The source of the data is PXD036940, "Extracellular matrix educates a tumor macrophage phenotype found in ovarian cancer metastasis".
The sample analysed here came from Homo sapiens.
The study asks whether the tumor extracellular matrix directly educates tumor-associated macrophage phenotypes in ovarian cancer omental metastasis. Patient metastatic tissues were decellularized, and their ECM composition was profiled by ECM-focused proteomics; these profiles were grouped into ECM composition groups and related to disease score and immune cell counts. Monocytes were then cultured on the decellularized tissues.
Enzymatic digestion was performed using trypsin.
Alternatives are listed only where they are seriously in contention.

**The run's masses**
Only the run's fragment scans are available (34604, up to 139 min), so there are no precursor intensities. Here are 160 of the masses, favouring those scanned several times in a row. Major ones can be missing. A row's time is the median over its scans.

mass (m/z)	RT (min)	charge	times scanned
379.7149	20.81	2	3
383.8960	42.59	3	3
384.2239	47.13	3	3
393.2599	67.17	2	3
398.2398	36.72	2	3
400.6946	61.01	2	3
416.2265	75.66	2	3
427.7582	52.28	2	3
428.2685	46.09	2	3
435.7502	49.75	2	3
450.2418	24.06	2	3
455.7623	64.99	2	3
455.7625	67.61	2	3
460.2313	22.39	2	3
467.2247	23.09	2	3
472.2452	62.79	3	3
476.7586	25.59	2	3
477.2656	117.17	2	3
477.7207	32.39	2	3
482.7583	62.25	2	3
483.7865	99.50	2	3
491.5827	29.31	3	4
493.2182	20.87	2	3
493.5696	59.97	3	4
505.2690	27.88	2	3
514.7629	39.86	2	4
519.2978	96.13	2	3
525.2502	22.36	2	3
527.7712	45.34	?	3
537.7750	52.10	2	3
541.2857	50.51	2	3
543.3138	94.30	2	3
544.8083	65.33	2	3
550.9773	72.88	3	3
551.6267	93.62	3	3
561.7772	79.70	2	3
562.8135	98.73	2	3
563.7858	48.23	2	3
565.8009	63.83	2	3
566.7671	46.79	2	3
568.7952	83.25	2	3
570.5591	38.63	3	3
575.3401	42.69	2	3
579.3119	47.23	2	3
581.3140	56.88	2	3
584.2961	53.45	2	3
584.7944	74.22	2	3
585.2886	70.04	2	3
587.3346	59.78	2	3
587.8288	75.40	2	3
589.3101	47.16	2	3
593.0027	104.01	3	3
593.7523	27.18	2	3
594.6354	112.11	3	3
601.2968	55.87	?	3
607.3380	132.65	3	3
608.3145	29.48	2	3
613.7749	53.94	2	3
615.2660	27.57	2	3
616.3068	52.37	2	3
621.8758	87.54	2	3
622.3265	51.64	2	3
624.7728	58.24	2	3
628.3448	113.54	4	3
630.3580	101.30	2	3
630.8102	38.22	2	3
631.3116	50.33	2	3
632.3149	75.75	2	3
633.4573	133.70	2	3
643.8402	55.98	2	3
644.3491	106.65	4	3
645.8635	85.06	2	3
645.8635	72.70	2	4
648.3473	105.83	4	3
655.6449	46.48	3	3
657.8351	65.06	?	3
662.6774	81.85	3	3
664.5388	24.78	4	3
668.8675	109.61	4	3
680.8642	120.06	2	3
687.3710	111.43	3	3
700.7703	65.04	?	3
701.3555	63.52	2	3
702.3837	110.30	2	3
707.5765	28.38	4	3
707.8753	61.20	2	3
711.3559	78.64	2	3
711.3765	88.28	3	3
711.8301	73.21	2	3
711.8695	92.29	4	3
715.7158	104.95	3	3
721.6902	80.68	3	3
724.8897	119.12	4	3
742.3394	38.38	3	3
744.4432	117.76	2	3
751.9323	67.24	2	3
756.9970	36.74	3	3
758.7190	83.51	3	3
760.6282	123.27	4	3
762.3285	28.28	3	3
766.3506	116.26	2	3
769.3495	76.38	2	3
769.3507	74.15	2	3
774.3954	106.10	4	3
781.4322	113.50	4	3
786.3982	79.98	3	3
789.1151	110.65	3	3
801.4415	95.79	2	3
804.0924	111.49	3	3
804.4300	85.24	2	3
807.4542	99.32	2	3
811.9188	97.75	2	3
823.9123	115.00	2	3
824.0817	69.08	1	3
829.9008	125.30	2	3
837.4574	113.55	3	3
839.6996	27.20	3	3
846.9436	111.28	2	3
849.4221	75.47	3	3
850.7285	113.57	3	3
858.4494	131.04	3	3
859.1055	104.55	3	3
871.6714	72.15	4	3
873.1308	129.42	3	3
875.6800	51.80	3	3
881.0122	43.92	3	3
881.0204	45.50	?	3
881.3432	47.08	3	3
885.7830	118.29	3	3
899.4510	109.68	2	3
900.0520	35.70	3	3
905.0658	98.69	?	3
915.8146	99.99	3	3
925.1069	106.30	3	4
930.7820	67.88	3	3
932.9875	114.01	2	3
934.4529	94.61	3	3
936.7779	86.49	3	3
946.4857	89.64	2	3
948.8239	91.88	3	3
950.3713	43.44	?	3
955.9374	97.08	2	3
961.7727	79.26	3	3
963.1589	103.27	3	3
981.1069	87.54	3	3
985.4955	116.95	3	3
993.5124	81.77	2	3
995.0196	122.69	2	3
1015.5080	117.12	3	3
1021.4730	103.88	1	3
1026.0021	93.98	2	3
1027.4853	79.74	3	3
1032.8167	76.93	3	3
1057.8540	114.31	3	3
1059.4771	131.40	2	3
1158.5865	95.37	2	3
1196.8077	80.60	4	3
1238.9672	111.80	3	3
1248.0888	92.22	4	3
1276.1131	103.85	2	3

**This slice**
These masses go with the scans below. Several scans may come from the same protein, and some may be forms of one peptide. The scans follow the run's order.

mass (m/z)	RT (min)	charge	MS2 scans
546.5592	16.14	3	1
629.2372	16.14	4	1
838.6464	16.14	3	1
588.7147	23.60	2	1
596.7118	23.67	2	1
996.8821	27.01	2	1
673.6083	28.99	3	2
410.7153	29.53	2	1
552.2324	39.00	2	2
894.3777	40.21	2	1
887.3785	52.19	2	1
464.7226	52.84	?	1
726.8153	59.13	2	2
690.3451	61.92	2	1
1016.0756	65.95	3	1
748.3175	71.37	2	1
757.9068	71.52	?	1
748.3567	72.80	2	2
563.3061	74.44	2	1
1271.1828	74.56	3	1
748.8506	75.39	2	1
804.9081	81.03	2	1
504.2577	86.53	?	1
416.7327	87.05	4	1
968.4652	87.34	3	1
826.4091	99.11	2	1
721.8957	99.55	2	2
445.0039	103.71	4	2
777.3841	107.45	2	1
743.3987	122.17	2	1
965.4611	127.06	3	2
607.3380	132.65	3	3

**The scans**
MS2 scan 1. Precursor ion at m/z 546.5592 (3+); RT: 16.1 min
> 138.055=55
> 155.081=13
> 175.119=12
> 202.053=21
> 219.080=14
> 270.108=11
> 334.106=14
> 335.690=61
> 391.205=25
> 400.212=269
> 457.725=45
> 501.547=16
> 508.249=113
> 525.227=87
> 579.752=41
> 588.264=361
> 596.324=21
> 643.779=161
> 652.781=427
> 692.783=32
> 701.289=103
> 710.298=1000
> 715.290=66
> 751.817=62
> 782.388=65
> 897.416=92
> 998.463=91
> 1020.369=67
Annotated peaks:
m/z 175.119: y1+
m/z 335.690: y6++
m/z 400.212: y7++
m/z 457.725: y8++
m/z 508.249: y9++
m/z 588.264: y10++
m/z 652.781: y11++
m/z 710.298: y12++
m/z 219.080: b2+
m/z 334.106: b3+
m/z 596.324: y5-NH3+
m/z 782.388: y7-NH3+
m/z 391.205: y7-H2O++
m/z 897.416: y8-NH3+
m/z 998.463: y9-NH3+
m/z 579.752: y10-NH3++
m/z 643.779: y11-H2O++
m/z 701.289: y12-H2O++
m/z 155.081: b2-CH4SO+
m/z 270.108: b3-CH4SO+
m/z 525.227: prec-CH4SO+++
Match: AM[Oxidation]DEC[Carbamidomethyl]TDEGGRPQR
Posterior probability: 0.99
Close rivals: -
From: Laminin subunit gamma-1 (LAMC1, P11047)

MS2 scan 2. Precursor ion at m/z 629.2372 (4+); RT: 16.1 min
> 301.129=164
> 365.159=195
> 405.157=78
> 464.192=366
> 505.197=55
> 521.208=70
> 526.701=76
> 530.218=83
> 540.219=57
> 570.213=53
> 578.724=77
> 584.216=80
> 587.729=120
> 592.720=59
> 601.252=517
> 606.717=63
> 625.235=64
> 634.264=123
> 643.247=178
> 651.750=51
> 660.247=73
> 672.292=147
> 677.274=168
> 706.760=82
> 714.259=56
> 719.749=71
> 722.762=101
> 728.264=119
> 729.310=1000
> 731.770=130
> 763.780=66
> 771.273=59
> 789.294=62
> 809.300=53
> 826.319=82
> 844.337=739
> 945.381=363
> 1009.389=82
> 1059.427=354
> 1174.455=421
Annotated peaks:
m/z 464.192: y3+
m/z 601.252: y4+
m/z 301.129: y4++
m/z 672.292: y5+
m/z 729.310: y6+
m/z 365.159: y6++
m/z 844.337: y7+
m/z 945.381: y8+
m/z 1059.427: y9+
m/z 530.218: y9++
m/z 1174.455: y10+
m/z 587.729: y10++
m/z 731.770: y12++
m/z 540.219: b6+
m/z 677.274: b7+
m/z 526.701: b10++
m/z 606.717: b11++
m/z 728.264: b13++
m/z 826.319: y7-H2O+
m/z 521.208: y9-H2O++
m/z 578.724: y10-H2O++
m/z 643.247: y11-NH3++
m/z 719.749: b13-NH3++
Match: [Carbamyl]-STGHGGHC[Carbamidomethyl]TNC[Carbamidomethyl]QDNTDGAHC[Carbamidomethyl]ER
Posterior probability: 0.90
Close rivals: -
From: Laminin subunit gamma-1 (LAMC1, P11047)

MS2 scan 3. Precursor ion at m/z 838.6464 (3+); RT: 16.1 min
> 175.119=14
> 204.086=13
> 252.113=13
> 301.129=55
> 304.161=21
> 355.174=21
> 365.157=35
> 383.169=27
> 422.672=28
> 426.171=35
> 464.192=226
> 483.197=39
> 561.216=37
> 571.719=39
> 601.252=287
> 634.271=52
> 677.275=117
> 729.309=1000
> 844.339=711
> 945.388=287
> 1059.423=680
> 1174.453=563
The same neutral mass as scan 2, at another charge and at about the same time. Shared peaks include that scan's y4+, y4++, y6+, y6++, y7+, y8+, y9+ and y10+.
Annotated peaks:
m/z 175.119: y1+
m/z 304.161: y2+
m/z 464.192: y3+
m/z 601.252: y4+
m/z 301.129: y4++
m/z 729.309: y6+
m/z 365.157: y6++
m/z 844.339: y7+
m/z 422.672: y7++
m/z 945.388: y8+
m/z 1059.423: y9+
m/z 1174.453: y10+
m/z 426.171: b4+
m/z 483.197: b5+
m/z 677.275: b7+
Match: [Carbamyl]-STGHGGHC[Carbamidomethyl]TNC[Carbamidomethyl]QDNTDGAHC[Carbamidomethyl]ER
Posterior probability: 0.85
Close rivals: -
From: Laminin subunit gamma-1 (LAMC1, P11047)

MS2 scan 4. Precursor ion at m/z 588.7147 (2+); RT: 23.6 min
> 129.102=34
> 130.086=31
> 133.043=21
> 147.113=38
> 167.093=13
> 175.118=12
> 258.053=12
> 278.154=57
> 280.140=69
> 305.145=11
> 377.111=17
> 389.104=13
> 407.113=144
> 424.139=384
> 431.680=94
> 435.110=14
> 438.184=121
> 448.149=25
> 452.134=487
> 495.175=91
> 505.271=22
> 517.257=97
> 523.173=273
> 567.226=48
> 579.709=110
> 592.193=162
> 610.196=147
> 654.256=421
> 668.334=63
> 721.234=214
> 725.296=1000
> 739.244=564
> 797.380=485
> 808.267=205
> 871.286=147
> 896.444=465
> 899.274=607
Annotated peaks:
m/z 147.113: y1+
m/z 278.154: y2+
m/z 438.184: y3+
m/z 567.226: y4+
m/z 654.256: y5+
m/z 725.296: y6+
m/z 431.680: y7++
m/z 258.053: b2+
m/z 452.134: b4+
m/z 523.173: b5+
m/z 610.196: b6+
m/z 739.244: b7+
m/z 899.274: b8+
m/z 129.102: y1-H2O+
m/z 130.086: y1-NH3+
m/z 435.110: b4-NH3+
m/z 592.193: b6-H2O+
m/z 721.234: b7-H2O+
m/z 133.043: a1+
m/z 424.139: a4+
m/z 495.175: a5+
m/z 871.286: a8+
m/z 579.709: prec-H2O++
m/z 377.111: internal SEC[Carbamidomethyl]
m/z 448.149: internal ASEC[Carbamidomethyl]
Match: C[Carbamidomethyl]N[Ammonia-loss]GHASEC[Carbamidomethyl]MK
Posterior probability: 0.75
Close rivals: -
From: Laminin subunit gamma-1 (LAMC1, P11047), if the peptide is right

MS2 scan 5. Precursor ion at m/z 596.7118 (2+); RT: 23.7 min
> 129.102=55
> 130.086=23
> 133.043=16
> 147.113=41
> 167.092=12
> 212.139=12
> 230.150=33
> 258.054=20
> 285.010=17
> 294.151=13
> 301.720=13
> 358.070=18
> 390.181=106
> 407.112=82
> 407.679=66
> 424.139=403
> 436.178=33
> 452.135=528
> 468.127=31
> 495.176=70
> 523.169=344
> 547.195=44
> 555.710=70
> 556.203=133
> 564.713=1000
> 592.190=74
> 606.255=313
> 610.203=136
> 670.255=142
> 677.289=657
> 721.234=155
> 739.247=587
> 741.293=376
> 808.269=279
Annotated peaks:
m/z 147.113: y1+
m/z 294.151: y2+
m/z 670.255: y5+
m/z 741.293: y6+
m/z 258.054: b2+
m/z 452.135: b4+
m/z 523.169: b5+
m/z 610.203: b6+
m/z 739.247: b7+
m/z 129.102: y1-H2O+
m/z 130.086: y1-NH3+
m/z 230.150: y2-CH4SO+
m/z 390.181: y3-CH4SO+
m/z 606.255: y5-CH4SO+
m/z 677.289: y6-CH4SO+
m/z 592.190: b6-H2O+
m/z 721.234: b7-H2O+
m/z 133.043: a1+
m/z 424.139: a4+
m/z 495.176: a5+
m/z 564.713: prec-CH4SO++
Match: C[Carbamidomethyl]N[Ammonia-loss]GHASEC[Carbamidomethyl]M[Oxidation]K
Posterior probability: 0.75
Close rivals: -
From: Laminin subunit gamma-1 (LAMC1, P11047), if the peptide is right

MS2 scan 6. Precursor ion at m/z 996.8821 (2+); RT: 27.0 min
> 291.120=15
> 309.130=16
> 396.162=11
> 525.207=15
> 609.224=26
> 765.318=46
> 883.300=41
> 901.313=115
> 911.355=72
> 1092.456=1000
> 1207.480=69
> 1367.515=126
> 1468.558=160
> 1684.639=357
Annotated peaks:
m/z 609.224: y4+
m/z 765.318: y6+
m/z 1092.456: y9+
m/z 1207.480: y10+
m/z 1367.515: y11+
m/z 1468.558: y12+
m/z 1684.639: y14+
m/z 911.355: y15++
m/z 309.130: b3+
m/z 396.162: b4+
m/z 525.207: b5+
m/z 901.313: b8+
m/z 291.120: b3-H2O+
m/z 883.300: b8-H2O+
Match: NGHSETC[Carbamidomethyl]DPETGVC[Carbamidomethyl]NC[Carbamidomethyl]R
Posterior probability: 0.99
Close rivals: -
From: Laminin subunit gamma-1 (LAMC1, P11047)

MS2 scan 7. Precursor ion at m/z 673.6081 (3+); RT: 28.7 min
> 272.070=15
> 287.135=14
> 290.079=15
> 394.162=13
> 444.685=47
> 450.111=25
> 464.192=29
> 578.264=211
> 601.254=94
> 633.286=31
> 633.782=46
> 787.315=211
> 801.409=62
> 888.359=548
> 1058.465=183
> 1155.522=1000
Annotated peaks:
m/z 464.192: y3+
m/z 601.254: y4+
m/z 787.315: y6+
m/z 394.162: y6++
m/z 888.359: y7+
m/z 444.685: y7++
m/z 1058.465: y9+
m/z 1155.522: y10+
m/z 578.264: y10++
m/z 287.135: b3+
m/z 633.286: y11-H2O++
m/z 633.782: y11-NH3++
m/z 272.070: internal C[Carbamidomethyl]E-H2O
m/z 290.079: internal C[Carbamidomethyl]E
m/z 450.111: internal C[Carbamidomethyl]EC[Carbamidomethyl]
Match: TGQC[Carbamidomethyl]EC[Carbamidomethyl]QPGITGQ[Deamidated]HC[Carbamidomethyl]ER
Posterior probability: 0.90
Close rivals: -
From: Laminin subunit gamma-1 (LAMC1, P11047)

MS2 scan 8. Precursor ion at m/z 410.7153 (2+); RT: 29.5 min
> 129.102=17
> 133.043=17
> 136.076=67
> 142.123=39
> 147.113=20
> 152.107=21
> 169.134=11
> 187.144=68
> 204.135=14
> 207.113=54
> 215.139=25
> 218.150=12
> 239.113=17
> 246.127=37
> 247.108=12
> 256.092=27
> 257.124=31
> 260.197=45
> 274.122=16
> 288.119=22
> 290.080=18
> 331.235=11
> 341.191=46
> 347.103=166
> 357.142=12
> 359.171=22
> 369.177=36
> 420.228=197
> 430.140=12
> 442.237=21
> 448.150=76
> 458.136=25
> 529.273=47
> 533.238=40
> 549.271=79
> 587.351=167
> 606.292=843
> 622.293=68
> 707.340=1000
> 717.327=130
Annotated peaks:
m/z 147.113: y1+
m/z 260.197: y2+
m/z 420.228: y3+
m/z 549.271: y4+
m/z 606.292: y5+
m/z 707.340: y6+
m/z 215.139: b2+
m/z 129.102: y1-H2O+
m/z 187.144: a2+
m/z 246.127: internal C[Carbamidomethyl]L-CO
m/z 274.122: internal C[Carbamidomethyl]L
m/z 288.119: internal TGE
m/z 290.080: internal EC[Carbamidomethyl]
m/z 347.103: internal GEC[Carbamidomethyl]
m/z 448.150: internal TGEC[Carbamidomethyl]
m/z 133.043: immonium C(cam)
Match: LTGEC[Carbamidomethyl]LK
Posterior probability: 0.99
Close rivals: -
From: Laminin subunit gamma-1 (LAMC1, P11047)

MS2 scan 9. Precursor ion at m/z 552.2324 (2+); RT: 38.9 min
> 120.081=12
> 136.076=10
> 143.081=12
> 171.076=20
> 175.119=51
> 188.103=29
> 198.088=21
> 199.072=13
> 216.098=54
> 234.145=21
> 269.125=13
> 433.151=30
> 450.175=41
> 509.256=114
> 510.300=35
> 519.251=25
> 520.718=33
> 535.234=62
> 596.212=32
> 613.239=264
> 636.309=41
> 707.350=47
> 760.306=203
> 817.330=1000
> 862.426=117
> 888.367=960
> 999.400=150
Annotated peaks:
m/z 175.119: y1+
m/z 450.175: y3+
m/z 613.239: y4+
m/z 760.306: y5+
m/z 817.330: y6+
m/z 888.367: y7+
m/z 216.098: b2+
m/z 433.151: y3-NH3+
m/z 596.212: y4-NH3+
m/z 198.088: b2-H2O+
m/z 199.072: b2-NH3+
m/z 269.125: b3-H2O+
m/z 188.103: a2+
m/z 120.081: immonium F
m/z 136.076: immonium Y
Match: NTAGFYC[Carbamidomethyl]DR
Posterior probability: 0.99
Close rivals: -
From: Laminin subunit gamma-1 (LAMC1, P11047)

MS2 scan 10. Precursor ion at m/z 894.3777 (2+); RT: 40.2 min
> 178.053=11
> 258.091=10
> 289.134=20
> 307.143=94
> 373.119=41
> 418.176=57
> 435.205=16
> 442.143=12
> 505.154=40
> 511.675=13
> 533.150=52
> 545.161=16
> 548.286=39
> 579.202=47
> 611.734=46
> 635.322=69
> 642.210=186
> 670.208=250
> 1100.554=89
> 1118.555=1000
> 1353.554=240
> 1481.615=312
Annotated peaks:
m/z 307.143: y2+
m/z 435.205: y3+
m/z 548.286: y4+
m/z 635.322: y5+
m/z 1118.555: y10+
m/z 258.091: b2+
m/z 373.119: b3+
m/z 533.150: b4+
m/z 670.208: b5+
m/z 1353.554: b12+
m/z 1481.615: b13+
m/z 289.134: y2-H2O+
m/z 418.176: y3-NH3+
m/z 1100.554: y10-H2O+
m/z 511.675: b9-H2O++
m/z 611.734: b11-H2O++
m/z 505.154: a4+
m/z 642.210: a5+
Match: PC[Carbamidomethyl]DC[Carbamidomethyl]HPEGSLSLQC[Carbamidomethyl]K
Posterior probability: 0.99
Close rivals: -
From: Laminin subunit gamma-1 (LAMC1, P11047)

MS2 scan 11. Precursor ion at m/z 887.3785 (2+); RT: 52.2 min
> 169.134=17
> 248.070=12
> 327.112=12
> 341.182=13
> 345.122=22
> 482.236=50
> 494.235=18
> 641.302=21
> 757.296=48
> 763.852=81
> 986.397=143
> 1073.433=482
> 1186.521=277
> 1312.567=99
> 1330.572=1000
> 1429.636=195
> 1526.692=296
Annotated peaks:
m/z 482.236: y4+
m/z 757.296: y6+
m/z 986.397: y8+
m/z 1073.433: y9+
m/z 1186.521: y10+
m/z 1330.572: y12+
m/z 1429.636: y13+
m/z 1526.692: y14+
m/z 763.852: y14++
m/z 248.070: b2+
m/z 345.122: b3+
m/z 1312.567: y12-H2O+
m/z 327.112: b3-H2O+
m/z 341.182: internal SPVG
Match: C[Carbamidomethyl]SPVGSLSTQC[Carbamidomethyl]DSYGR
Posterior probability: 0.99
Close rivals: -
From: Laminin subunit gamma-1 (LAMC1, P11047)

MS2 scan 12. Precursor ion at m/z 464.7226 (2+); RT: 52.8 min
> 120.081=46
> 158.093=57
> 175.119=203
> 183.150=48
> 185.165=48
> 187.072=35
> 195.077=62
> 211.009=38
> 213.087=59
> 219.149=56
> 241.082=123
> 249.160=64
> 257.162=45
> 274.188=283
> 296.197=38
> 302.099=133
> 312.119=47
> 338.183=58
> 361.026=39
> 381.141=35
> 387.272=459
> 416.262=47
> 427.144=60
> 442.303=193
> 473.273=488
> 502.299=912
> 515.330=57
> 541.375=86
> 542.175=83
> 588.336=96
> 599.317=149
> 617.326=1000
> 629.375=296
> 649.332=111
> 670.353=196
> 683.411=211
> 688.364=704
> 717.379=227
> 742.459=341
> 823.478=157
Annotated peaks:
m/z 175.119: y1+
m/z 274.188: y2+
m/z 387.272: y3+
m/z 502.299: y4+
m/z 617.326: y5+
m/z 688.364: y6+
m/z 241.082: b2+
m/z 312.119: b3+
m/z 427.144: b4+
m/z 542.175: b5+
m/z 158.093: y1-NH3+
m/z 257.162: y2-NH3+
m/z 599.317: y5-H2O+
m/z 670.353: y6-H2O+
m/z 213.087: a2+
m/z 187.072: internal AD
m/z 302.099: internal ADD
Match: [Gln->pyro-Glu]-QEADDIVR
Posterior probability: 0.99
Close rivals: -
From: Laminin subunit gamma-1 (LAMC1, P11047)

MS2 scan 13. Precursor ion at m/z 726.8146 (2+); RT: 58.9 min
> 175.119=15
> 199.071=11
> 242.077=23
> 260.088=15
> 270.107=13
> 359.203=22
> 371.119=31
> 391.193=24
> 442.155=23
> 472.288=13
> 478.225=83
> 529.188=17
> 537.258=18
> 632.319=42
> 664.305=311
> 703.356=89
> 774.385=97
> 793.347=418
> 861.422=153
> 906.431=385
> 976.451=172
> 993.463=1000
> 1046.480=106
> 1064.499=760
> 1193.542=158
Annotated peaks:
m/z 175.119: y1+
m/z 391.193: y3+
m/z 478.225: y4+
m/z 664.305: y5+
m/z 793.347: y6+
m/z 906.431: y7+
m/z 993.463: y8+
m/z 1064.499: y9+
m/z 1193.542: y10+
m/z 260.088: b3+
m/z 1046.480: y9-H2O+
m/z 242.077: b3-H2O+
m/z 371.119: b4-H2O+
m/z 442.155: b5-H2O+
m/z 529.188: b6-H2O+
Match: DGSEASLEWSSER
Posterior probability: 0.99
Close rivals: -
From: Laminin subunit gamma-1 (LAMC1, P11047)

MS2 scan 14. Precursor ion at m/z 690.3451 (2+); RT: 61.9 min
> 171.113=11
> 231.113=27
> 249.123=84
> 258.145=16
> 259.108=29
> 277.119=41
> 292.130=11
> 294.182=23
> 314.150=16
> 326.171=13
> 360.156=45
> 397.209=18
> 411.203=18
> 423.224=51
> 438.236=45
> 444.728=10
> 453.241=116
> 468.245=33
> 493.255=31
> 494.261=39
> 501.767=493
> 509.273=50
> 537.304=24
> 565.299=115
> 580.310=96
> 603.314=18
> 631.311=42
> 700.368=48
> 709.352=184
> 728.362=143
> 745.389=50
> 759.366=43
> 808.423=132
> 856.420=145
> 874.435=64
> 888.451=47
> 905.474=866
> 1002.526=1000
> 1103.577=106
Annotated peaks:
m/z 438.236: y3+
m/z 509.273: y4+
m/z 580.310: y5+
m/z 709.352: y6+
m/z 808.423: y7+
m/z 905.474: y8+
m/z 453.241: y8++
m/z 1002.526: y9+
m/z 501.767: y9++
m/z 1103.577: y10+
m/z 277.119: b2+
m/z 258.145: y2-NH3+
m/z 888.451: y8-NH3+
m/z 444.728: y8-NH3++
m/z 493.255: y9-NH3++
m/z 259.108: b2-H2O+
m/z 360.156: b3-H2O+
m/z 249.123: a2+
m/z 292.130: internal YQ
m/z 294.182: internal PPV
m/z 326.171: internal PVQ[Deamidated]
m/z 397.209: internal PVQ[Deamidated]A
m/z 423.224: internal PPVQ[Deamidated]
m/z 468.245: internal PVQ[Deamidated]AA
m/z 494.261: internal PPVQ[Deamidated]A
m/z 565.299: internal PPVQ[Deamidated]AA
m/z 631.311: internal PVQ[Deamidated]AAY
Match: EFTPPVQ[Deamidated]AAYQK
Posterior probability: 0.99
Close rivals: -
From: Hemoglobin subunit beta (HBB, P68871) (or a close relative)

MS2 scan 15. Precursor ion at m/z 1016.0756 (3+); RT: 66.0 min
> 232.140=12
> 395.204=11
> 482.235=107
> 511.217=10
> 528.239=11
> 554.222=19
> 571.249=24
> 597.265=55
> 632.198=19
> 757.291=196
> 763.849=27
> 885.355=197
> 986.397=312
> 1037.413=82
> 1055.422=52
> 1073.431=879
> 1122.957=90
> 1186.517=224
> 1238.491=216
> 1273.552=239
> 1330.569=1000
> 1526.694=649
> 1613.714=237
Against scan 11, this peptide measures about 1272.46 Da heavier. Recurring here: that scan's y4+, y6+, y8+, y9+, y10+, y12+, y14+ and y14++.
Annotated peaks:
m/z 232.140: y2+
m/z 395.204: y3+
m/z 482.235: y4+
m/z 597.265: y5+
m/z 757.291: y6+
m/z 885.355: y7+
m/z 986.397: y8+
m/z 1073.431: y9+
m/z 1186.517: y10+
m/z 1273.552: y11+
m/z 1330.569: y12+
m/z 1526.694: y14+
m/z 763.849: y14++
m/z 1613.714: y15+
m/z 1122.957: y20++
m/z 1238.491: y22++
m/z 571.249: b5+
m/z 1055.422: y9-H2O+
m/z 554.222: b5-NH3+
Match: [Carbamyl]-LGNNEAC[Carbamidomethyl]SSC[Carbamidomethyl]HC[Carbamidomethyl]SPVGSLSTQC[Carbamidomethyl]DSYGR
Posterior probability: 0.80
Close rivals: -
From: Laminin subunit gamma-1 (LAMC1, P11047), if the peptide is right

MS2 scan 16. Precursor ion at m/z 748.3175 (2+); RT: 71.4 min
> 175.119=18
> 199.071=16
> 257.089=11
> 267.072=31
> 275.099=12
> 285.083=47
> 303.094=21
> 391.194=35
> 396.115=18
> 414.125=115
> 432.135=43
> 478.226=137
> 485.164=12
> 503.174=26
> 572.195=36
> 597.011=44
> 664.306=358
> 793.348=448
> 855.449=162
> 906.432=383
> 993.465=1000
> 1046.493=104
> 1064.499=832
Against scan 13, the neutral mass is about 43.01 Da heavier. The peaks in common include scan 13's y1+, y3+, y4+, y5+, y6+, y7+, y8+ and y9+. Moved by the same mass: that scan's b3+ to 303.094.
Annotated peaks:
m/z 175.119: y1+
m/z 391.194: y3+
m/z 478.226: y4+
m/z 664.306: y5+
m/z 793.348: y6+
m/z 906.432: y7+
m/z 993.465: y8+
m/z 1064.499: y9+
m/z 303.094: b3+
m/z 432.135: b4+
m/z 503.174: b5+
m/z 1046.493: y9-H2O+
m/z 285.083: b3-H2O+
m/z 414.125: b4-H2O+
m/z 485.164: b5-H2O+
m/z 572.195: b6-H2O+
m/z 275.099: a3+
Match: [Carbamyl]-DGSEASLEWSSER
Posterior probability: 0.80
Close rivals: -
From: Laminin subunit gamma-1 (LAMC1, P11047), if the peptide is right

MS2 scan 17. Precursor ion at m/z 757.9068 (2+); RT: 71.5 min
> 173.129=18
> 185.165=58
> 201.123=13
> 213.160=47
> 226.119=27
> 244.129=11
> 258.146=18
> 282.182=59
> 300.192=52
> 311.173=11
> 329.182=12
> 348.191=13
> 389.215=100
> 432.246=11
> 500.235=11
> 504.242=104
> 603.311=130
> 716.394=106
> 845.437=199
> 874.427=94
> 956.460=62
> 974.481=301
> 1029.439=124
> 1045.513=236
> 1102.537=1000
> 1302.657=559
Annotated peaks:
m/z 389.215: y4+
m/z 504.242: y5+
m/z 603.311: y6+
m/z 716.394: y7+
m/z 845.437: y8+
m/z 974.481: y9+
m/z 1045.513: y10+
m/z 1102.537: y11+
m/z 1302.657: y13+
m/z 213.160: b2+
m/z 300.192: b3+
m/z 201.123: y2-NH3+
m/z 282.182: b3-H2O+
m/z 185.165: a2+
m/z 258.146: internal SIG
m/z 329.182: internal SIGA
Match: LVSIGAEEIVDGNAK
Posterior probability: 0.99
Close rivals: -
From: Alpha-actinin-4 (ACTN4, O43707)

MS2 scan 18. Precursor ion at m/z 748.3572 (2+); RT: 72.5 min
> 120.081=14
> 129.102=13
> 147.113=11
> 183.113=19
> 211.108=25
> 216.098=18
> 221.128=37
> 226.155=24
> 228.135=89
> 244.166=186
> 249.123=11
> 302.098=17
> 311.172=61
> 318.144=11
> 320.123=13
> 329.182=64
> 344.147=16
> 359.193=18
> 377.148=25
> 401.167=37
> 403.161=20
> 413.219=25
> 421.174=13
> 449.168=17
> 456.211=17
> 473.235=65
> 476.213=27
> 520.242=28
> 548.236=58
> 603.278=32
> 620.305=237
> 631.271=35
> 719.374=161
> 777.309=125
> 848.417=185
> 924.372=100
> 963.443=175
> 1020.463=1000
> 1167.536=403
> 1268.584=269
Annotated peaks:
m/z 147.113: y1+
m/z 244.166: y2+
m/z 359.193: y3+
m/z 473.235: y4+
m/z 620.305: y5+
m/z 719.374: y6+
m/z 848.417: y7+
m/z 963.443: y8+
m/z 1020.463: y9+
m/z 1167.536: y10+
m/z 1268.584: y11+
m/z 228.135: b2+
m/z 329.182: b3+
m/z 129.102: y1-H2O+
m/z 226.155: y2-H2O+
m/z 456.211: y4-NH3+
m/z 603.278: y5-NH3+
m/z 211.108: b2-NH3+
m/z 311.172: b3-H2O+
m/z 631.271: b6-NH3+
m/z 216.098: internal NT
m/z 221.128: internal TF-CO
m/z 249.123: internal TF
m/z 302.098: internal GDE
m/z 320.123: internal FGD
m/z 344.147: internal DEV
m/z 377.148: internal FND
m/z 401.167: internal GDEV
m/z 421.174: internal TFGD
m/z 449.168: internal FGDE
m/z 476.213: internal VFND
m/z 120.081: immonium F
Match: LNTFGDEVFNDPK
Posterior probability: 0.99
Close rivals: -
From: Laminin subunit gamma-1 (LAMC1, P11047)

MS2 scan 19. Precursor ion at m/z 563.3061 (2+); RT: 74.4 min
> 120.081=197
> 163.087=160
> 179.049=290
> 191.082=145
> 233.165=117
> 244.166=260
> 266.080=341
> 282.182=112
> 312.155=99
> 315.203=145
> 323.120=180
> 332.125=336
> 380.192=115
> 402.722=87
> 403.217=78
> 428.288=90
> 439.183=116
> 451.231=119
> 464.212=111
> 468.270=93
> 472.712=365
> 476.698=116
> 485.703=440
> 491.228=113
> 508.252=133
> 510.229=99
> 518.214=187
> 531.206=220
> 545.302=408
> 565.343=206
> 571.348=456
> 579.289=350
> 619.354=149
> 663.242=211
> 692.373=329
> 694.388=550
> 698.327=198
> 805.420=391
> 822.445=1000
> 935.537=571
Annotated peaks:
m/z 244.166: y2+
m/z 315.203: y3+
m/z 428.288: y4+
m/z 565.343: y5+
m/z 694.388: y6+
m/z 822.445: y7+
m/z 935.537: y8+
m/z 468.270: y8++
m/z 191.082: b1+
m/z 698.327: b5+
m/z 805.420: y7-NH3+
m/z 402.722: y7-H2O++
m/z 403.217: y7-NH3++
m/z 163.087: a1+
m/z 282.182: internal LAP
m/z 380.192: internal EHL
m/z 451.231: internal EHLA
m/z 508.252: internal LQEH
m/z 120.081: immonium F
Match: [Carbamyl]-FLQEHLAPK
Posterior probability: 0.85
Close rivals: -
From: Isovaleryl-CoA dehydrogenase, mitochondrial (IVD, P26440)

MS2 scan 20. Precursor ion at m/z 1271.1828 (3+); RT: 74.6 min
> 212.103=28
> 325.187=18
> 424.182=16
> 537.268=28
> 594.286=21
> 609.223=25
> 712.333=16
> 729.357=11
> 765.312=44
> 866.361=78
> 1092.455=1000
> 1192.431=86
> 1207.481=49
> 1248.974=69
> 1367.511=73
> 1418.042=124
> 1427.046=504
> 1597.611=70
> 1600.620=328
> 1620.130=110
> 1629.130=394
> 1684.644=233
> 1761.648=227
Compared with scan 6, this peptide measures about 1818.78 Da heavier. The peaks in common include scan 6's y4+, y6+, y9+, y10+, y11+ and y14+.
Annotated peaks:
m/z 609.223: y4+
m/z 765.312: y6+
m/z 866.361: y7+
m/z 1092.455: y9+
m/z 1207.481: y10+
m/z 1367.511: y11+
m/z 1597.611: y13+
m/z 1684.644: y14+
m/z 1192.431: y20++
m/z 1248.974: y21++
m/z 1427.046: y24++
m/z 1600.620: y27++
m/z 1629.130: y28++
m/z 1418.042: y24-H2O++
m/z 1620.130: y28-H2O++
m/z 424.182: b4-H2O+
m/z 537.268: b5-H2O+
m/z 594.286: b6-H2O+
m/z 212.103: internal PN
m/z 325.187: internal PNL
Match: ETPNLGPYSPC[Carbamidomethyl]VLC[Carbamidomethyl]AC[Carbamidomethyl]NGHSETC[Carbamidomethyl]DPETGVC[Carbamidomethyl]NC[Carbamidomethyl]R
Posterior probability: 0.90
Close rivals: -
From: Laminin subunit gamma-1 (LAMC1, P11047)

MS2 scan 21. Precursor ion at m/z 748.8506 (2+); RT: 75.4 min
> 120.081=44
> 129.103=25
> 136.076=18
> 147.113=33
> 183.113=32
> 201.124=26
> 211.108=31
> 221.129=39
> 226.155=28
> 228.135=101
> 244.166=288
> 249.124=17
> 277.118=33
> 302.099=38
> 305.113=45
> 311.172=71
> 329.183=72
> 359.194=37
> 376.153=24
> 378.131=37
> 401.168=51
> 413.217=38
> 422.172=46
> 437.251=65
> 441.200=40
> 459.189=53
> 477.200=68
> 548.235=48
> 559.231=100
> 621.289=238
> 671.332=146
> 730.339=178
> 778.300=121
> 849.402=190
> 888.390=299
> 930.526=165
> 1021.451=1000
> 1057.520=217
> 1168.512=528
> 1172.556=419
Against scan 18, the neutral mass is about 0.99 Da heavier. The peaks in common include scan 18's b2+, b3+, y1+, y2+ and y3+. Moved by the same mass: that scan's y5+ to 621.289, y7+ to 849.402, y9+ to 1021.451, y10+ to 1168.512.
Annotated peaks:
m/z 147.113: y1+
m/z 244.166: y2+
m/z 359.194: y3+
m/z 621.289: y5+
m/z 849.402: y7+
m/z 1021.451: y9+
m/z 1168.512: y10+
m/z 228.135: b2+
m/z 329.183: b3+
m/z 129.103: y1-H2O+
m/z 226.155: y2-H2O+
m/z 211.108: b2-NH3+
m/z 311.172: b3-H2O+
m/z 221.129: internal TF-CO
m/z 249.124: internal TF
m/z 302.099: internal GDE
m/z 378.131: internal FN[Deamidated]D
m/z 401.168: internal GDEV
m/z 477.200: internal VFN[Deamidated]D
m/z 120.081: immonium F
Match: LNTFGDEVFN[Deamidated]DPK
Posterior probability: 0.95
Close rivals: -
From: Laminin subunit gamma-1 (LAMC1, P11047)

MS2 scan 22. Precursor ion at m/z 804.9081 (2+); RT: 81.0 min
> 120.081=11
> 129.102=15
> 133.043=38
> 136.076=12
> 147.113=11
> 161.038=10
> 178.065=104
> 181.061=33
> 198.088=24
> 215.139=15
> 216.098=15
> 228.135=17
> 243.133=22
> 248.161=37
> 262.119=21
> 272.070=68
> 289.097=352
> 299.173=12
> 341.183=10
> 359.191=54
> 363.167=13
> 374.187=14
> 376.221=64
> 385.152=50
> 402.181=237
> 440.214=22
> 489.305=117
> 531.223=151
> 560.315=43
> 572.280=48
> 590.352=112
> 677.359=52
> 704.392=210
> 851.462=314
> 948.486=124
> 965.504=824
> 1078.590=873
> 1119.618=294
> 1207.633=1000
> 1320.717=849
Annotated peaks:
m/z 147.113: y1+
m/z 248.161: y2+
m/z 376.221: y3+
m/z 489.305: y4+
m/z 590.352: y5+
m/z 704.392: y6+
m/z 851.462: y7+
m/z 965.504: y8+
m/z 1078.590: y9+
m/z 1207.633: y10+
m/z 1320.717: y11+
m/z 289.097: b2+
m/z 402.181: b3+
m/z 531.223: b4+
m/z 129.102: y1-H2O+
m/z 359.191: y3-NH3+
m/z 948.486: y8-NH3+
m/z 272.070: b2-NH3+
m/z 385.152: b3-NH3+
m/z 133.043: a1+
m/z 374.187: a3+
m/z 198.088: internal NT-H2O
m/z 215.139: internal TL
m/z 216.098: internal NT
m/z 228.135: internal IN
m/z 243.133: internal LE
m/z 262.119: internal NF
m/z 363.167: internal FNT
m/z 120.081: immonium F
Match: C[Carbamidomethyl]QLEINFNTLQTK
Posterior probability: 0.99
Close rivals: -
From: Alpha-actinin-4 (ACTN4, O43707) (or a close relative)

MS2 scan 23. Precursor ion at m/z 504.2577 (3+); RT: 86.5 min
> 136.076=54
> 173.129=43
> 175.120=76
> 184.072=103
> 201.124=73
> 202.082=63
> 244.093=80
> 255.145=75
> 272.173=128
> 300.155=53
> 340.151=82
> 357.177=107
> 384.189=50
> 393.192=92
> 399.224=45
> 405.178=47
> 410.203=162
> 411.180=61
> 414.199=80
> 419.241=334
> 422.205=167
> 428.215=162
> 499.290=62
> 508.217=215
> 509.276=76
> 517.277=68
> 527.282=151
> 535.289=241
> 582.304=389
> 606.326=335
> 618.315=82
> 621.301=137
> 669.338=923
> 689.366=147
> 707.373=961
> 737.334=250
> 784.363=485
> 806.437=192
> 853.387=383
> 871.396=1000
Annotated peaks:
m/z 175.120: y1+
m/z 272.173: y2+
m/z 419.241: y3+
m/z 582.304: y4+
m/z 669.338: y5+
m/z 784.363: y6+
m/z 871.396: y7+
m/z 244.093: b2+
m/z 357.177: b3+
m/z 428.215: b4+
m/z 527.282: b5+
m/z 255.145: y2-NH3+
m/z 853.387: y7-H2O+
m/z 340.151: b3-NH3+
m/z 410.203: b4-H2O+
m/z 509.276: b5-H2O+
m/z 499.290: a5+
m/z 173.129: internal IS-CO
m/z 201.124: internal IS
m/z 300.155: internal DIA
m/z 399.224: internal DIAV
m/z 136.076: immonium Y
Match: QDIAVISDSYFPR
Posterior probability: 0.99
Close rivals: -
From: Laminin subunit gamma-1 (LAMC1, P11047)

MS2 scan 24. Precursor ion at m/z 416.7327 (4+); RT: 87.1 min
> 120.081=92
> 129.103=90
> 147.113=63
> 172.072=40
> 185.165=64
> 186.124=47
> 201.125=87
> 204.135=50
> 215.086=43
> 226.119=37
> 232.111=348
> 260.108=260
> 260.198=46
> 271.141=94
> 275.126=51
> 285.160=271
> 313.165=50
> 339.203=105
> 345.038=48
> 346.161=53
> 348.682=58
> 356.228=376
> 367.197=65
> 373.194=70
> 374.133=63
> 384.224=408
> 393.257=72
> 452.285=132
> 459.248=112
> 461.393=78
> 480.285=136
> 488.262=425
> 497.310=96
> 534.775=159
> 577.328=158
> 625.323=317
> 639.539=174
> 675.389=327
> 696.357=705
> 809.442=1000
Annotated peaks:
m/z 147.113: y1+
m/z 204.135: y2+
m/z 488.262: y4+
m/z 625.323: y5+
m/z 313.165: y5++
m/z 696.357: y6+
m/z 348.682: y6++
m/z 809.442: y7+
m/z 534.775: y9++
m/z 285.160: b3+
m/z 384.224: b4+
m/z 497.310: b5+
m/z 129.103: y1-H2O+
m/z 186.124: y2-H2O+
m/z 367.197: b4-NH3+
m/z 480.285: b5-NH3+
m/z 356.228: a4+
m/z 172.072: internal GN
m/z 232.111: internal VC[Carbamidomethyl]-CO
m/z 260.108: internal VC[Carbamidomethyl]
m/z 271.141: internal GNV
m/z 275.126: internal HH
m/z 346.161: internal AHH
m/z 373.194: internal LVC[Carbamidomethyl]
m/z 459.248: internal LAHH
m/z 120.081: immonium F
Match: LGNVLVC[Carbamidomethyl]VLAHHFGK
Posterior probability: 0.99
Close rivals: -
From: Hemoglobin subunit beta (HBB, P68871) (or a close relative)

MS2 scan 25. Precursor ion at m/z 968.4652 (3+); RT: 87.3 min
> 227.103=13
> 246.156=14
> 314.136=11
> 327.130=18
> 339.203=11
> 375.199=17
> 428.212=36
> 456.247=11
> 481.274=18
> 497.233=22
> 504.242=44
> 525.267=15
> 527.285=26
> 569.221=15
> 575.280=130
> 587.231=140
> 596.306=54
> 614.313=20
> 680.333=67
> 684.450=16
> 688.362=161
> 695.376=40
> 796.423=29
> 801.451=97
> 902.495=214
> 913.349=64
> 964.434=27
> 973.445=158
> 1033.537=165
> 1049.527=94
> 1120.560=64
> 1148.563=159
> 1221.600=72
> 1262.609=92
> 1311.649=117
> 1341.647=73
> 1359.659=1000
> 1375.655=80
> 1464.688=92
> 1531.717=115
Annotated peaks:
m/z 246.156: y2+
m/z 375.199: y3+
m/z 504.242: y4+
m/z 575.280: y5+
m/z 688.362: y6+
m/z 801.451: y7+
m/z 902.495: y8+
m/z 1049.527: y9+
m/z 525.267: y9++
m/z 428.212: b5+
m/z 527.285: b6+
m/z 614.313: b7+
m/z 596.306: b7-H2O+
m/z 695.376: b8-H2O+
m/z 796.423: b9-H2O+
m/z 314.136: internal PES
m/z 327.130: internal DPN
m/z 587.231: internal PESTGD
Match: VAAAN[Deamidated]VSVTQPESTGDPNNM[Oxidation]TLLAEEAR as its M+1 isotope
Posterior probability: 0.90
Close rivals: -
From: Laminin subunit gamma-1 (LAMC1, P11047)

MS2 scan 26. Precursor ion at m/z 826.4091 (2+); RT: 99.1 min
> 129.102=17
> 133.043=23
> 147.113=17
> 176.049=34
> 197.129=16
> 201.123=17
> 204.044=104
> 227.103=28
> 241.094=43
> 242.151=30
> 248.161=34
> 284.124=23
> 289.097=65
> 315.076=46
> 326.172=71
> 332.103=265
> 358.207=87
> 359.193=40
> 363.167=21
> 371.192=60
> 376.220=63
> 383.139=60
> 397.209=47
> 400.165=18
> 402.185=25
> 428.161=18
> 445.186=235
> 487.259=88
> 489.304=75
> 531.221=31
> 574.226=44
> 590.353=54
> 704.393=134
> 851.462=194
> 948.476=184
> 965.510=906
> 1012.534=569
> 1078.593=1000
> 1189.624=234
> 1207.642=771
Against scan 22, the neutral mass is about 43.00 Da heavier. Shared peaks include scan 22's y3+, y4+, y5+, y6+, y7+, y8+, y9+ and y10+. Shifted by that mass: that scan's b2+ to 332.103, b3+ to 445.186, b4+ to 574.226.
Annotated peaks:
m/z 147.113: y1+
m/z 248.161: y2+
m/z 376.220: y3+
m/z 489.304: y4+
m/z 590.353: y5+
m/z 704.393: y6+
m/z 851.462: y7+
m/z 965.510: y8+
m/z 1078.593: y9+
m/z 1207.642: y10+
m/z 204.044: b1+
m/z 332.103: b2+
m/z 445.186: b3+
m/z 574.226: b4+
m/z 129.102: y1-H2O+
m/z 358.207: y3-H2O+
m/z 359.193: y3-NH3+
m/z 948.476: y8-NH3+
m/z 1189.624: y10-H2O+
m/z 315.076: b2-NH3+
m/z 428.161: b3-NH3+
m/z 176.049: a1+
m/z 242.151: internal QL
m/z 363.167: internal FNT
m/z 371.192: internal QLE
m/z 133.043: immonium C(cam)
Match: [Carbamyl]-C[Carbamidomethyl]QLEINFNTLQTK
Posterior probability: 0.90
Close rivals: -
From: Alpha-actinin-4 (ACTN4, O43707) (or a close relative)

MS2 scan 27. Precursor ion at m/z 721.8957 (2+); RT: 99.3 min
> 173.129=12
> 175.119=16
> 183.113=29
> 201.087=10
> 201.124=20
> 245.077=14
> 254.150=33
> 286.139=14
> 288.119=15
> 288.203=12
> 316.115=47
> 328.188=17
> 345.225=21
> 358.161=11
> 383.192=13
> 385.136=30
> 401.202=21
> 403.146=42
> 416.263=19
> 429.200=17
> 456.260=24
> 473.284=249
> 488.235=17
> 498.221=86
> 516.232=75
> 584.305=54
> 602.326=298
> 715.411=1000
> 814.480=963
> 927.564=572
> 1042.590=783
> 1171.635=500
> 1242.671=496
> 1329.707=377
Annotated peaks:
m/z 175.119: y1+
m/z 288.203: y2+
m/z 345.225: y3+
m/z 416.263: y4+
m/z 473.284: y5+
m/z 602.326: y6+
m/z 715.411: y7+
m/z 814.480: y8+
m/z 927.564: y9+
m/z 1042.590: y10+
m/z 1171.635: y11+
m/z 1242.671: y12+
m/z 1329.707: y13+
m/z 201.124: b2+
m/z 401.202: b4+
m/z 516.232: b5+
m/z 456.260: y5-NH3+
m/z 183.113: b2-H2O+
m/z 254.150: b3-H2O+
m/z 383.192: b4-H2O+
m/z 498.221: b5-H2O+
m/z 173.129: a2+
m/z 488.235: a5+
m/z 201.087: internal AE
m/z 245.077: internal ED
m/z 288.119: internal SAE
m/z 316.115: internal AED
m/z 328.188: internal DLV
m/z 358.161: internal EDL
m/z 403.146: internal SAED
m/z 429.200: internal AEDL
Match: LSAEDLVLEGAGLR
Posterior probability: 0.99
Close rivals: -
From: Laminin subunit gamma-1 (LAMC1, P11047)

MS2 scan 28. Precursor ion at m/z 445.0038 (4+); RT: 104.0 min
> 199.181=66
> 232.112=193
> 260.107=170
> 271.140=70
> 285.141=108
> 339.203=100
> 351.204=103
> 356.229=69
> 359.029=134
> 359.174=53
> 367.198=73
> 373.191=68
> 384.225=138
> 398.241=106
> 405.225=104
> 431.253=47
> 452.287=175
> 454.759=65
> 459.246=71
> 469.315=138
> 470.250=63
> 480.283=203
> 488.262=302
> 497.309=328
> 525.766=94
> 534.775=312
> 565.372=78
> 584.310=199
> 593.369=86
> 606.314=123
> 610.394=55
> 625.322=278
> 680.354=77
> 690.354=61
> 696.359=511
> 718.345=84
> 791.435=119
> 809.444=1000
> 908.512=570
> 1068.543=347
Relative to scan 24, the neutral mass is about 113.08 Da heavier. Recurring here: scan 24's y4+, y5+, y6+, y7+ and y9++. Shifted by that mass, divided by the ion's charge: that scan's b3+ to 398.241 (b4+ here), b4+ to 497.309 (b5+ here), b5+ to 610.394 (b6+ here), y6++ to 405.225 (y7++ here).
Annotated peaks:
m/z 351.204: y3+
m/z 488.262: y4+
m/z 625.322: y5+
m/z 696.359: y6+
m/z 809.444: y7+
m/z 405.225: y7++
m/z 908.512: y8+
m/z 454.759: y8++
m/z 1068.543: y9+
m/z 534.775: y9++
m/z 584.310: y10++
m/z 398.241: b4+
m/z 497.309: b5+
m/z 610.394: b6+
m/z 470.250: y4-H2O+
m/z 480.283: b5-NH3+
m/z 593.369: b6-NH3+
m/z 199.181: a2+
m/z 469.315: a5+
m/z 232.112: internal VC[Carbamidomethyl]-CO
m/z 260.107: internal VC[Carbamidomethyl]
m/z 271.140: internal GNV
m/z 359.174: internal VC[Carbamidomethyl]V
m/z 373.191: internal LVC[Carbamidomethyl]
m/z 384.225: internal LGNV
m/z 459.246: internal LAHH
Match: LLGNVLVC[Carbamidomethyl]VLAHHFGK
Posterior probability: 0.99
Close rivals: -
From: Hemoglobin subunit beta (HBB, P68871) (or a close relative)

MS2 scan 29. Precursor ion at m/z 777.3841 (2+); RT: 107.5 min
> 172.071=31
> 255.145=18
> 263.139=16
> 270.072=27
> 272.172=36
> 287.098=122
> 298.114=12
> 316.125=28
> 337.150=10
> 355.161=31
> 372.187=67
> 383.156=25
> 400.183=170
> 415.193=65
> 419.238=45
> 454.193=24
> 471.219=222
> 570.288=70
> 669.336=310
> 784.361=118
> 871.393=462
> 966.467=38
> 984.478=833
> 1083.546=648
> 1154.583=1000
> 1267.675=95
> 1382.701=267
Relative to scan 23, the neutral mass is about 43.00 Da heavier. Recurring here: scan 23's y2+, y3+, y5+, y6+ and y7+. Moved by the same mass: that scan's b2+ to 287.098, b3+ to 400.183, b4+ to 471.219, b5+ to 570.288.
Annotated peaks:
m/z 272.172: y2+
m/z 419.238: y3+
m/z 669.336: y5+
m/z 784.361: y6+
m/z 871.393: y7+
m/z 984.478: y8+
m/z 1083.546: y9+
m/z 1154.583: y10+
m/z 1267.675: y11+
m/z 1382.701: y12+
m/z 172.071: b1+
m/z 287.098: b2+
m/z 400.183: b3+
m/z 471.219: b4+
m/z 570.288: b5+
m/z 255.145: y2-NH3+
m/z 966.467: y8-H2O+
m/z 270.072: b2-NH3+
m/z 383.156: b3-NH3+
m/z 454.193: b4-NH3+
m/z 372.187: a3+
Match: [Carbamyl]-QDIAVISDSYFPR
Posterior probability: 0.80
Close rivals: -
From: Laminin subunit gamma-1 (LAMC1, P11047), if the peptide is right

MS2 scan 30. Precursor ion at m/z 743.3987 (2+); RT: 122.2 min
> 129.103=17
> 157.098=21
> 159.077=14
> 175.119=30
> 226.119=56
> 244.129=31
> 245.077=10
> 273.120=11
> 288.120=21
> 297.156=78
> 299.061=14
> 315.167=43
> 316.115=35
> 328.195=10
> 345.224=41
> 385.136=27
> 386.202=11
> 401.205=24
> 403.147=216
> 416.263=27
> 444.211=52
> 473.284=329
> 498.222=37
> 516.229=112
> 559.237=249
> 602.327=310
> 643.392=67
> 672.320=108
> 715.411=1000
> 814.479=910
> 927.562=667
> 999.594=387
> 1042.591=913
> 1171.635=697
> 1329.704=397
Against scan 27, this peptide measures about 43.01 Da heavier. The peaks in common include scan 27's y5+, y6+, y7+, y8+, y9+, y10+, y11+ and y13+. Shifted by that mass: that scan's b2+ to 244.129, b4+ to 444.211, b5+ to 559.237.
Annotated peaks:
m/z 175.119: y1+
m/z 345.224: y3+
m/z 416.263: y4+
m/z 473.284: y5+
m/z 602.327: y6+
m/z 715.411: y7+
m/z 814.479: y8+
m/z 927.562: y9+
m/z 1042.591: y10+
m/z 1171.635: y11+
m/z 1329.704: y13+
m/z 157.098: b1+
m/z 244.129: b2+
m/z 315.167: b3+
m/z 444.211: b4+
m/z 559.237: b5+
m/z 672.320: b6+
m/z 328.195: y3-NH3+
m/z 226.119: b2-H2O+
m/z 297.156: b3-H2O+
m/z 129.103: a1+
m/z 159.077: internal SA
m/z 245.077: internal ED
m/z 288.120: internal SAE
m/z 316.115: internal AED
m/z 403.147: internal SAED
Match: [Carbamyl]-LSAEDLVLEGAGLR
Posterior probability: 0.90
Close rivals: -
From: Laminin subunit gamma-1 (LAMC1, P11047)

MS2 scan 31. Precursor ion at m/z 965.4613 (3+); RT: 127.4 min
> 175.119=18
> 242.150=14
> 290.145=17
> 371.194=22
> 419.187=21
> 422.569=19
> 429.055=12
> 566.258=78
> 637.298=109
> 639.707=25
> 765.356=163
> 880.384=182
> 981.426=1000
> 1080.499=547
Annotated peaks:
m/z 175.119: y1+
m/z 290.145: y2+
m/z 419.187: y3+
m/z 566.258: y4+
m/z 637.298: y5+
m/z 765.356: y6+
m/z 880.384: y7+
m/z 981.426: y8+
m/z 1080.499: y9+
m/z 242.150: b2+
m/z 371.194: b3+
Match: LQELESLIANLGTGDEMVTDQAFEDR
Posterior probability: 0.90
Close rivals: -
From: Laminin subunit gamma-1 (LAMC1, P11047)

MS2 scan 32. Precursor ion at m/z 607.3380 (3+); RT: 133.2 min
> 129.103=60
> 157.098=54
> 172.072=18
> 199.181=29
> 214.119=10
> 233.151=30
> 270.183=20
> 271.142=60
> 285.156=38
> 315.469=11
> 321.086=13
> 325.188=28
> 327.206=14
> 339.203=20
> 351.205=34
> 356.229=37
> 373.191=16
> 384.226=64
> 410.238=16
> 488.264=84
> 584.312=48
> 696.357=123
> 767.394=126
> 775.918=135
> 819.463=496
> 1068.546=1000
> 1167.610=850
Compared with scan 28, the neutral mass is about 43.01 Da heavier. Shared peaks include that scan's y3+, y4+, y6+, y9+ and y10++.
Annotated peaks:
m/z 351.205: y3+
m/z 488.264: y4+
m/z 696.357: y6+
m/z 1068.546: y9+
m/z 1167.610: y10+
m/z 584.312: y10++
m/z 775.918: y14++
m/z 157.098: b1+
m/z 270.183: b2+
m/z 327.206: b3+
m/z 129.103: a1+
m/z 172.072: internal GN
m/z 214.119: internal NV
m/z 271.142: internal GNV
m/z 285.156: internal LGN
m/z 373.191: internal LVC[Carbamidomethyl]
m/z 384.226: internal LGNV
Match: [Carbamyl]-LLGNVLVC[Carbamidomethyl]VLAHHFGK
Posterior probability: 0.85
Close rivals: -
From: Hemoglobin subunit beta (HBB, P68871) (or a close relative)

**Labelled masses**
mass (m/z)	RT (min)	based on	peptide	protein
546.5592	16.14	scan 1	AM[Oxidation]DEC[Carbamidomethyl]TDEGGRPQR	LAMC1
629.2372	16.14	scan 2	[Carbamyl]-STGHGGHC[Carbamidomethyl]TNC[Carbamidomethyl]QDNTDGAHC[Carbamidomethyl]ER	LAMC1
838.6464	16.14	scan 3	[Carbamyl]-STGHGGHC[Carbamidomethyl]TNC[Carbamidomethyl]QDNTDGAHC[Carbamidomethyl]ER	LAMC1
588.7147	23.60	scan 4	C[Carbamidomethyl]N[Ammonia-loss]GHASEC[Carbamidomethyl]MK (uncertain)	LAMC1, if the peptide is right
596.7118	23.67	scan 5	C[Carbamidomethyl]N[Ammonia-loss]GHASEC[Carbamidomethyl]M[Oxidation]K (uncertain)	LAMC1, if the peptide is right
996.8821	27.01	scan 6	NGHSETC[Carbamidomethyl]DPETGVC[Carbamidomethyl]NC[Carbamidomethyl]R	LAMC1
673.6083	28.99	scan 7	TGQC[Carbamidomethyl]EC[Carbamidomethyl]QPGITGQ[Deamidated]HC[Carbamidomethyl]ER	LAMC1
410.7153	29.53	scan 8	LTGEC[Carbamidomethyl]LK	LAMC1
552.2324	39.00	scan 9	NTAGFYC[Carbamidomethyl]DR	LAMC1
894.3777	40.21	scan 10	PC[Carbamidomethyl]DC[Carbamidomethyl]HPEGSLSLQC[Carbamidomethyl]K	LAMC1
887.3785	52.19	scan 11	C[Carbamidomethyl]SPVGSLSTQC[Carbamidomethyl]DSYGR	LAMC1
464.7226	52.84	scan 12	[Gln->pyro-Glu]-QEADDIVR	LAMC1
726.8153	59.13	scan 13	DGSEASLEWSSER	LAMC1
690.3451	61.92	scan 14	EFTPPVQ[Deamidated]AAYQK	HBB (or a close relative)
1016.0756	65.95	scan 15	[Carbamyl]-LGNNEAC[Carbamidomethyl]SSC[Carbamidomethyl]HC[Carbamidomethyl]SPVGSLSTQC[Carbamidomethyl]DSYGR (uncertain)	LAMC1, if the peptide is right
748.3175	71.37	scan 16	[Carbamyl]-DGSEASLEWSSER (uncertain)	LAMC1, if the peptide is right
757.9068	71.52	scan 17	LVSIGAEEIVDGNAK	ACTN4
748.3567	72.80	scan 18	LNTFGDEVFNDPK	LAMC1
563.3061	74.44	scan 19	[Carbamyl]-FLQEHLAPK	IVD
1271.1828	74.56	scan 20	ETPNLGPYSPC[Carbamidomethyl]VLC[Carbamidomethyl]AC[Carbamidomethyl]NGHSETC[Carbamidomethyl]DPETGVC[Carbamidomethyl]NC[Carbamidomethyl]R	LAMC1
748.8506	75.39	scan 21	LNTFGDEVFN[Deamidated]DPK	LAMC1
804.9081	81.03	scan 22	C[Carbamidomethyl]QLEINFNTLQTK	ACTN4 (or a close relative)
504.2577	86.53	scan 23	QDIAVISDSYFPR	LAMC1
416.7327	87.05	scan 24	LGNVLVC[Carbamidomethyl]VLAHHFGK	HBB (or a close relative)
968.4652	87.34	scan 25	VAAAN[Deamidated]VSVTQPESTGDPNNM[Oxidation]TLLAEEAR as its M+1 isotope	LAMC1
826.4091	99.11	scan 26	[Carbamyl]-C[Carbamidomethyl]QLEINFNTLQTK	ACTN4 (or a close relative)
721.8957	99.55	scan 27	LSAEDLVLEGAGLR	LAMC1
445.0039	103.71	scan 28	LLGNVLVC[Carbamidomethyl]VLAHHFGK	HBB (or a close relative)
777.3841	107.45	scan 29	[Carbamyl]-QDIAVISDSYFPR (uncertain)	LAMC1, if the peptide is right
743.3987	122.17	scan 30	[Carbamyl]-LSAEDLVLEGAGLR	LAMC1
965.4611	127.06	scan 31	LQELESLIANLGTGDEMVTDQAFEDR	LAMC1
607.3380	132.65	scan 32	[Carbamyl]-LLGNVLVC[Carbamidomethyl]VLAHHFGK	HBB (or a close relative)

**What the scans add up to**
- Scans 1, 2, 3, 6, 7, 8, 9, 10, 11, 12, 13, 18, 20, 21, 23, 25, 27, 30 and 31: 16 peptides of Laminin subunit gamma-1 (LAMC1, P11047). These scans cover residues 36-49, 256-268, 360-381, 400-415, 532-557, 590-603, 711-743, 845-851, 855-863, 951-967, 982-996, 1049-1074, 1157-1184 and 1192-1199 of its 1609 residues. Scans 4, 5, 15, 16 and 29 may belong here too.
- Scans 14, 24, 28 and 32: 3 peptides of Hemoglobin subunit beta (HBB, P68871). These scans cover residues 106-133 of its 147 residues.
- Scans 17, 22 and 26: 2 peptides of Alpha-actinin-4 (ACTN4, O43707). These scans cover residues 126-140 and 351-363 of its 911 residues. 1 of the peptides could also come from a close relative.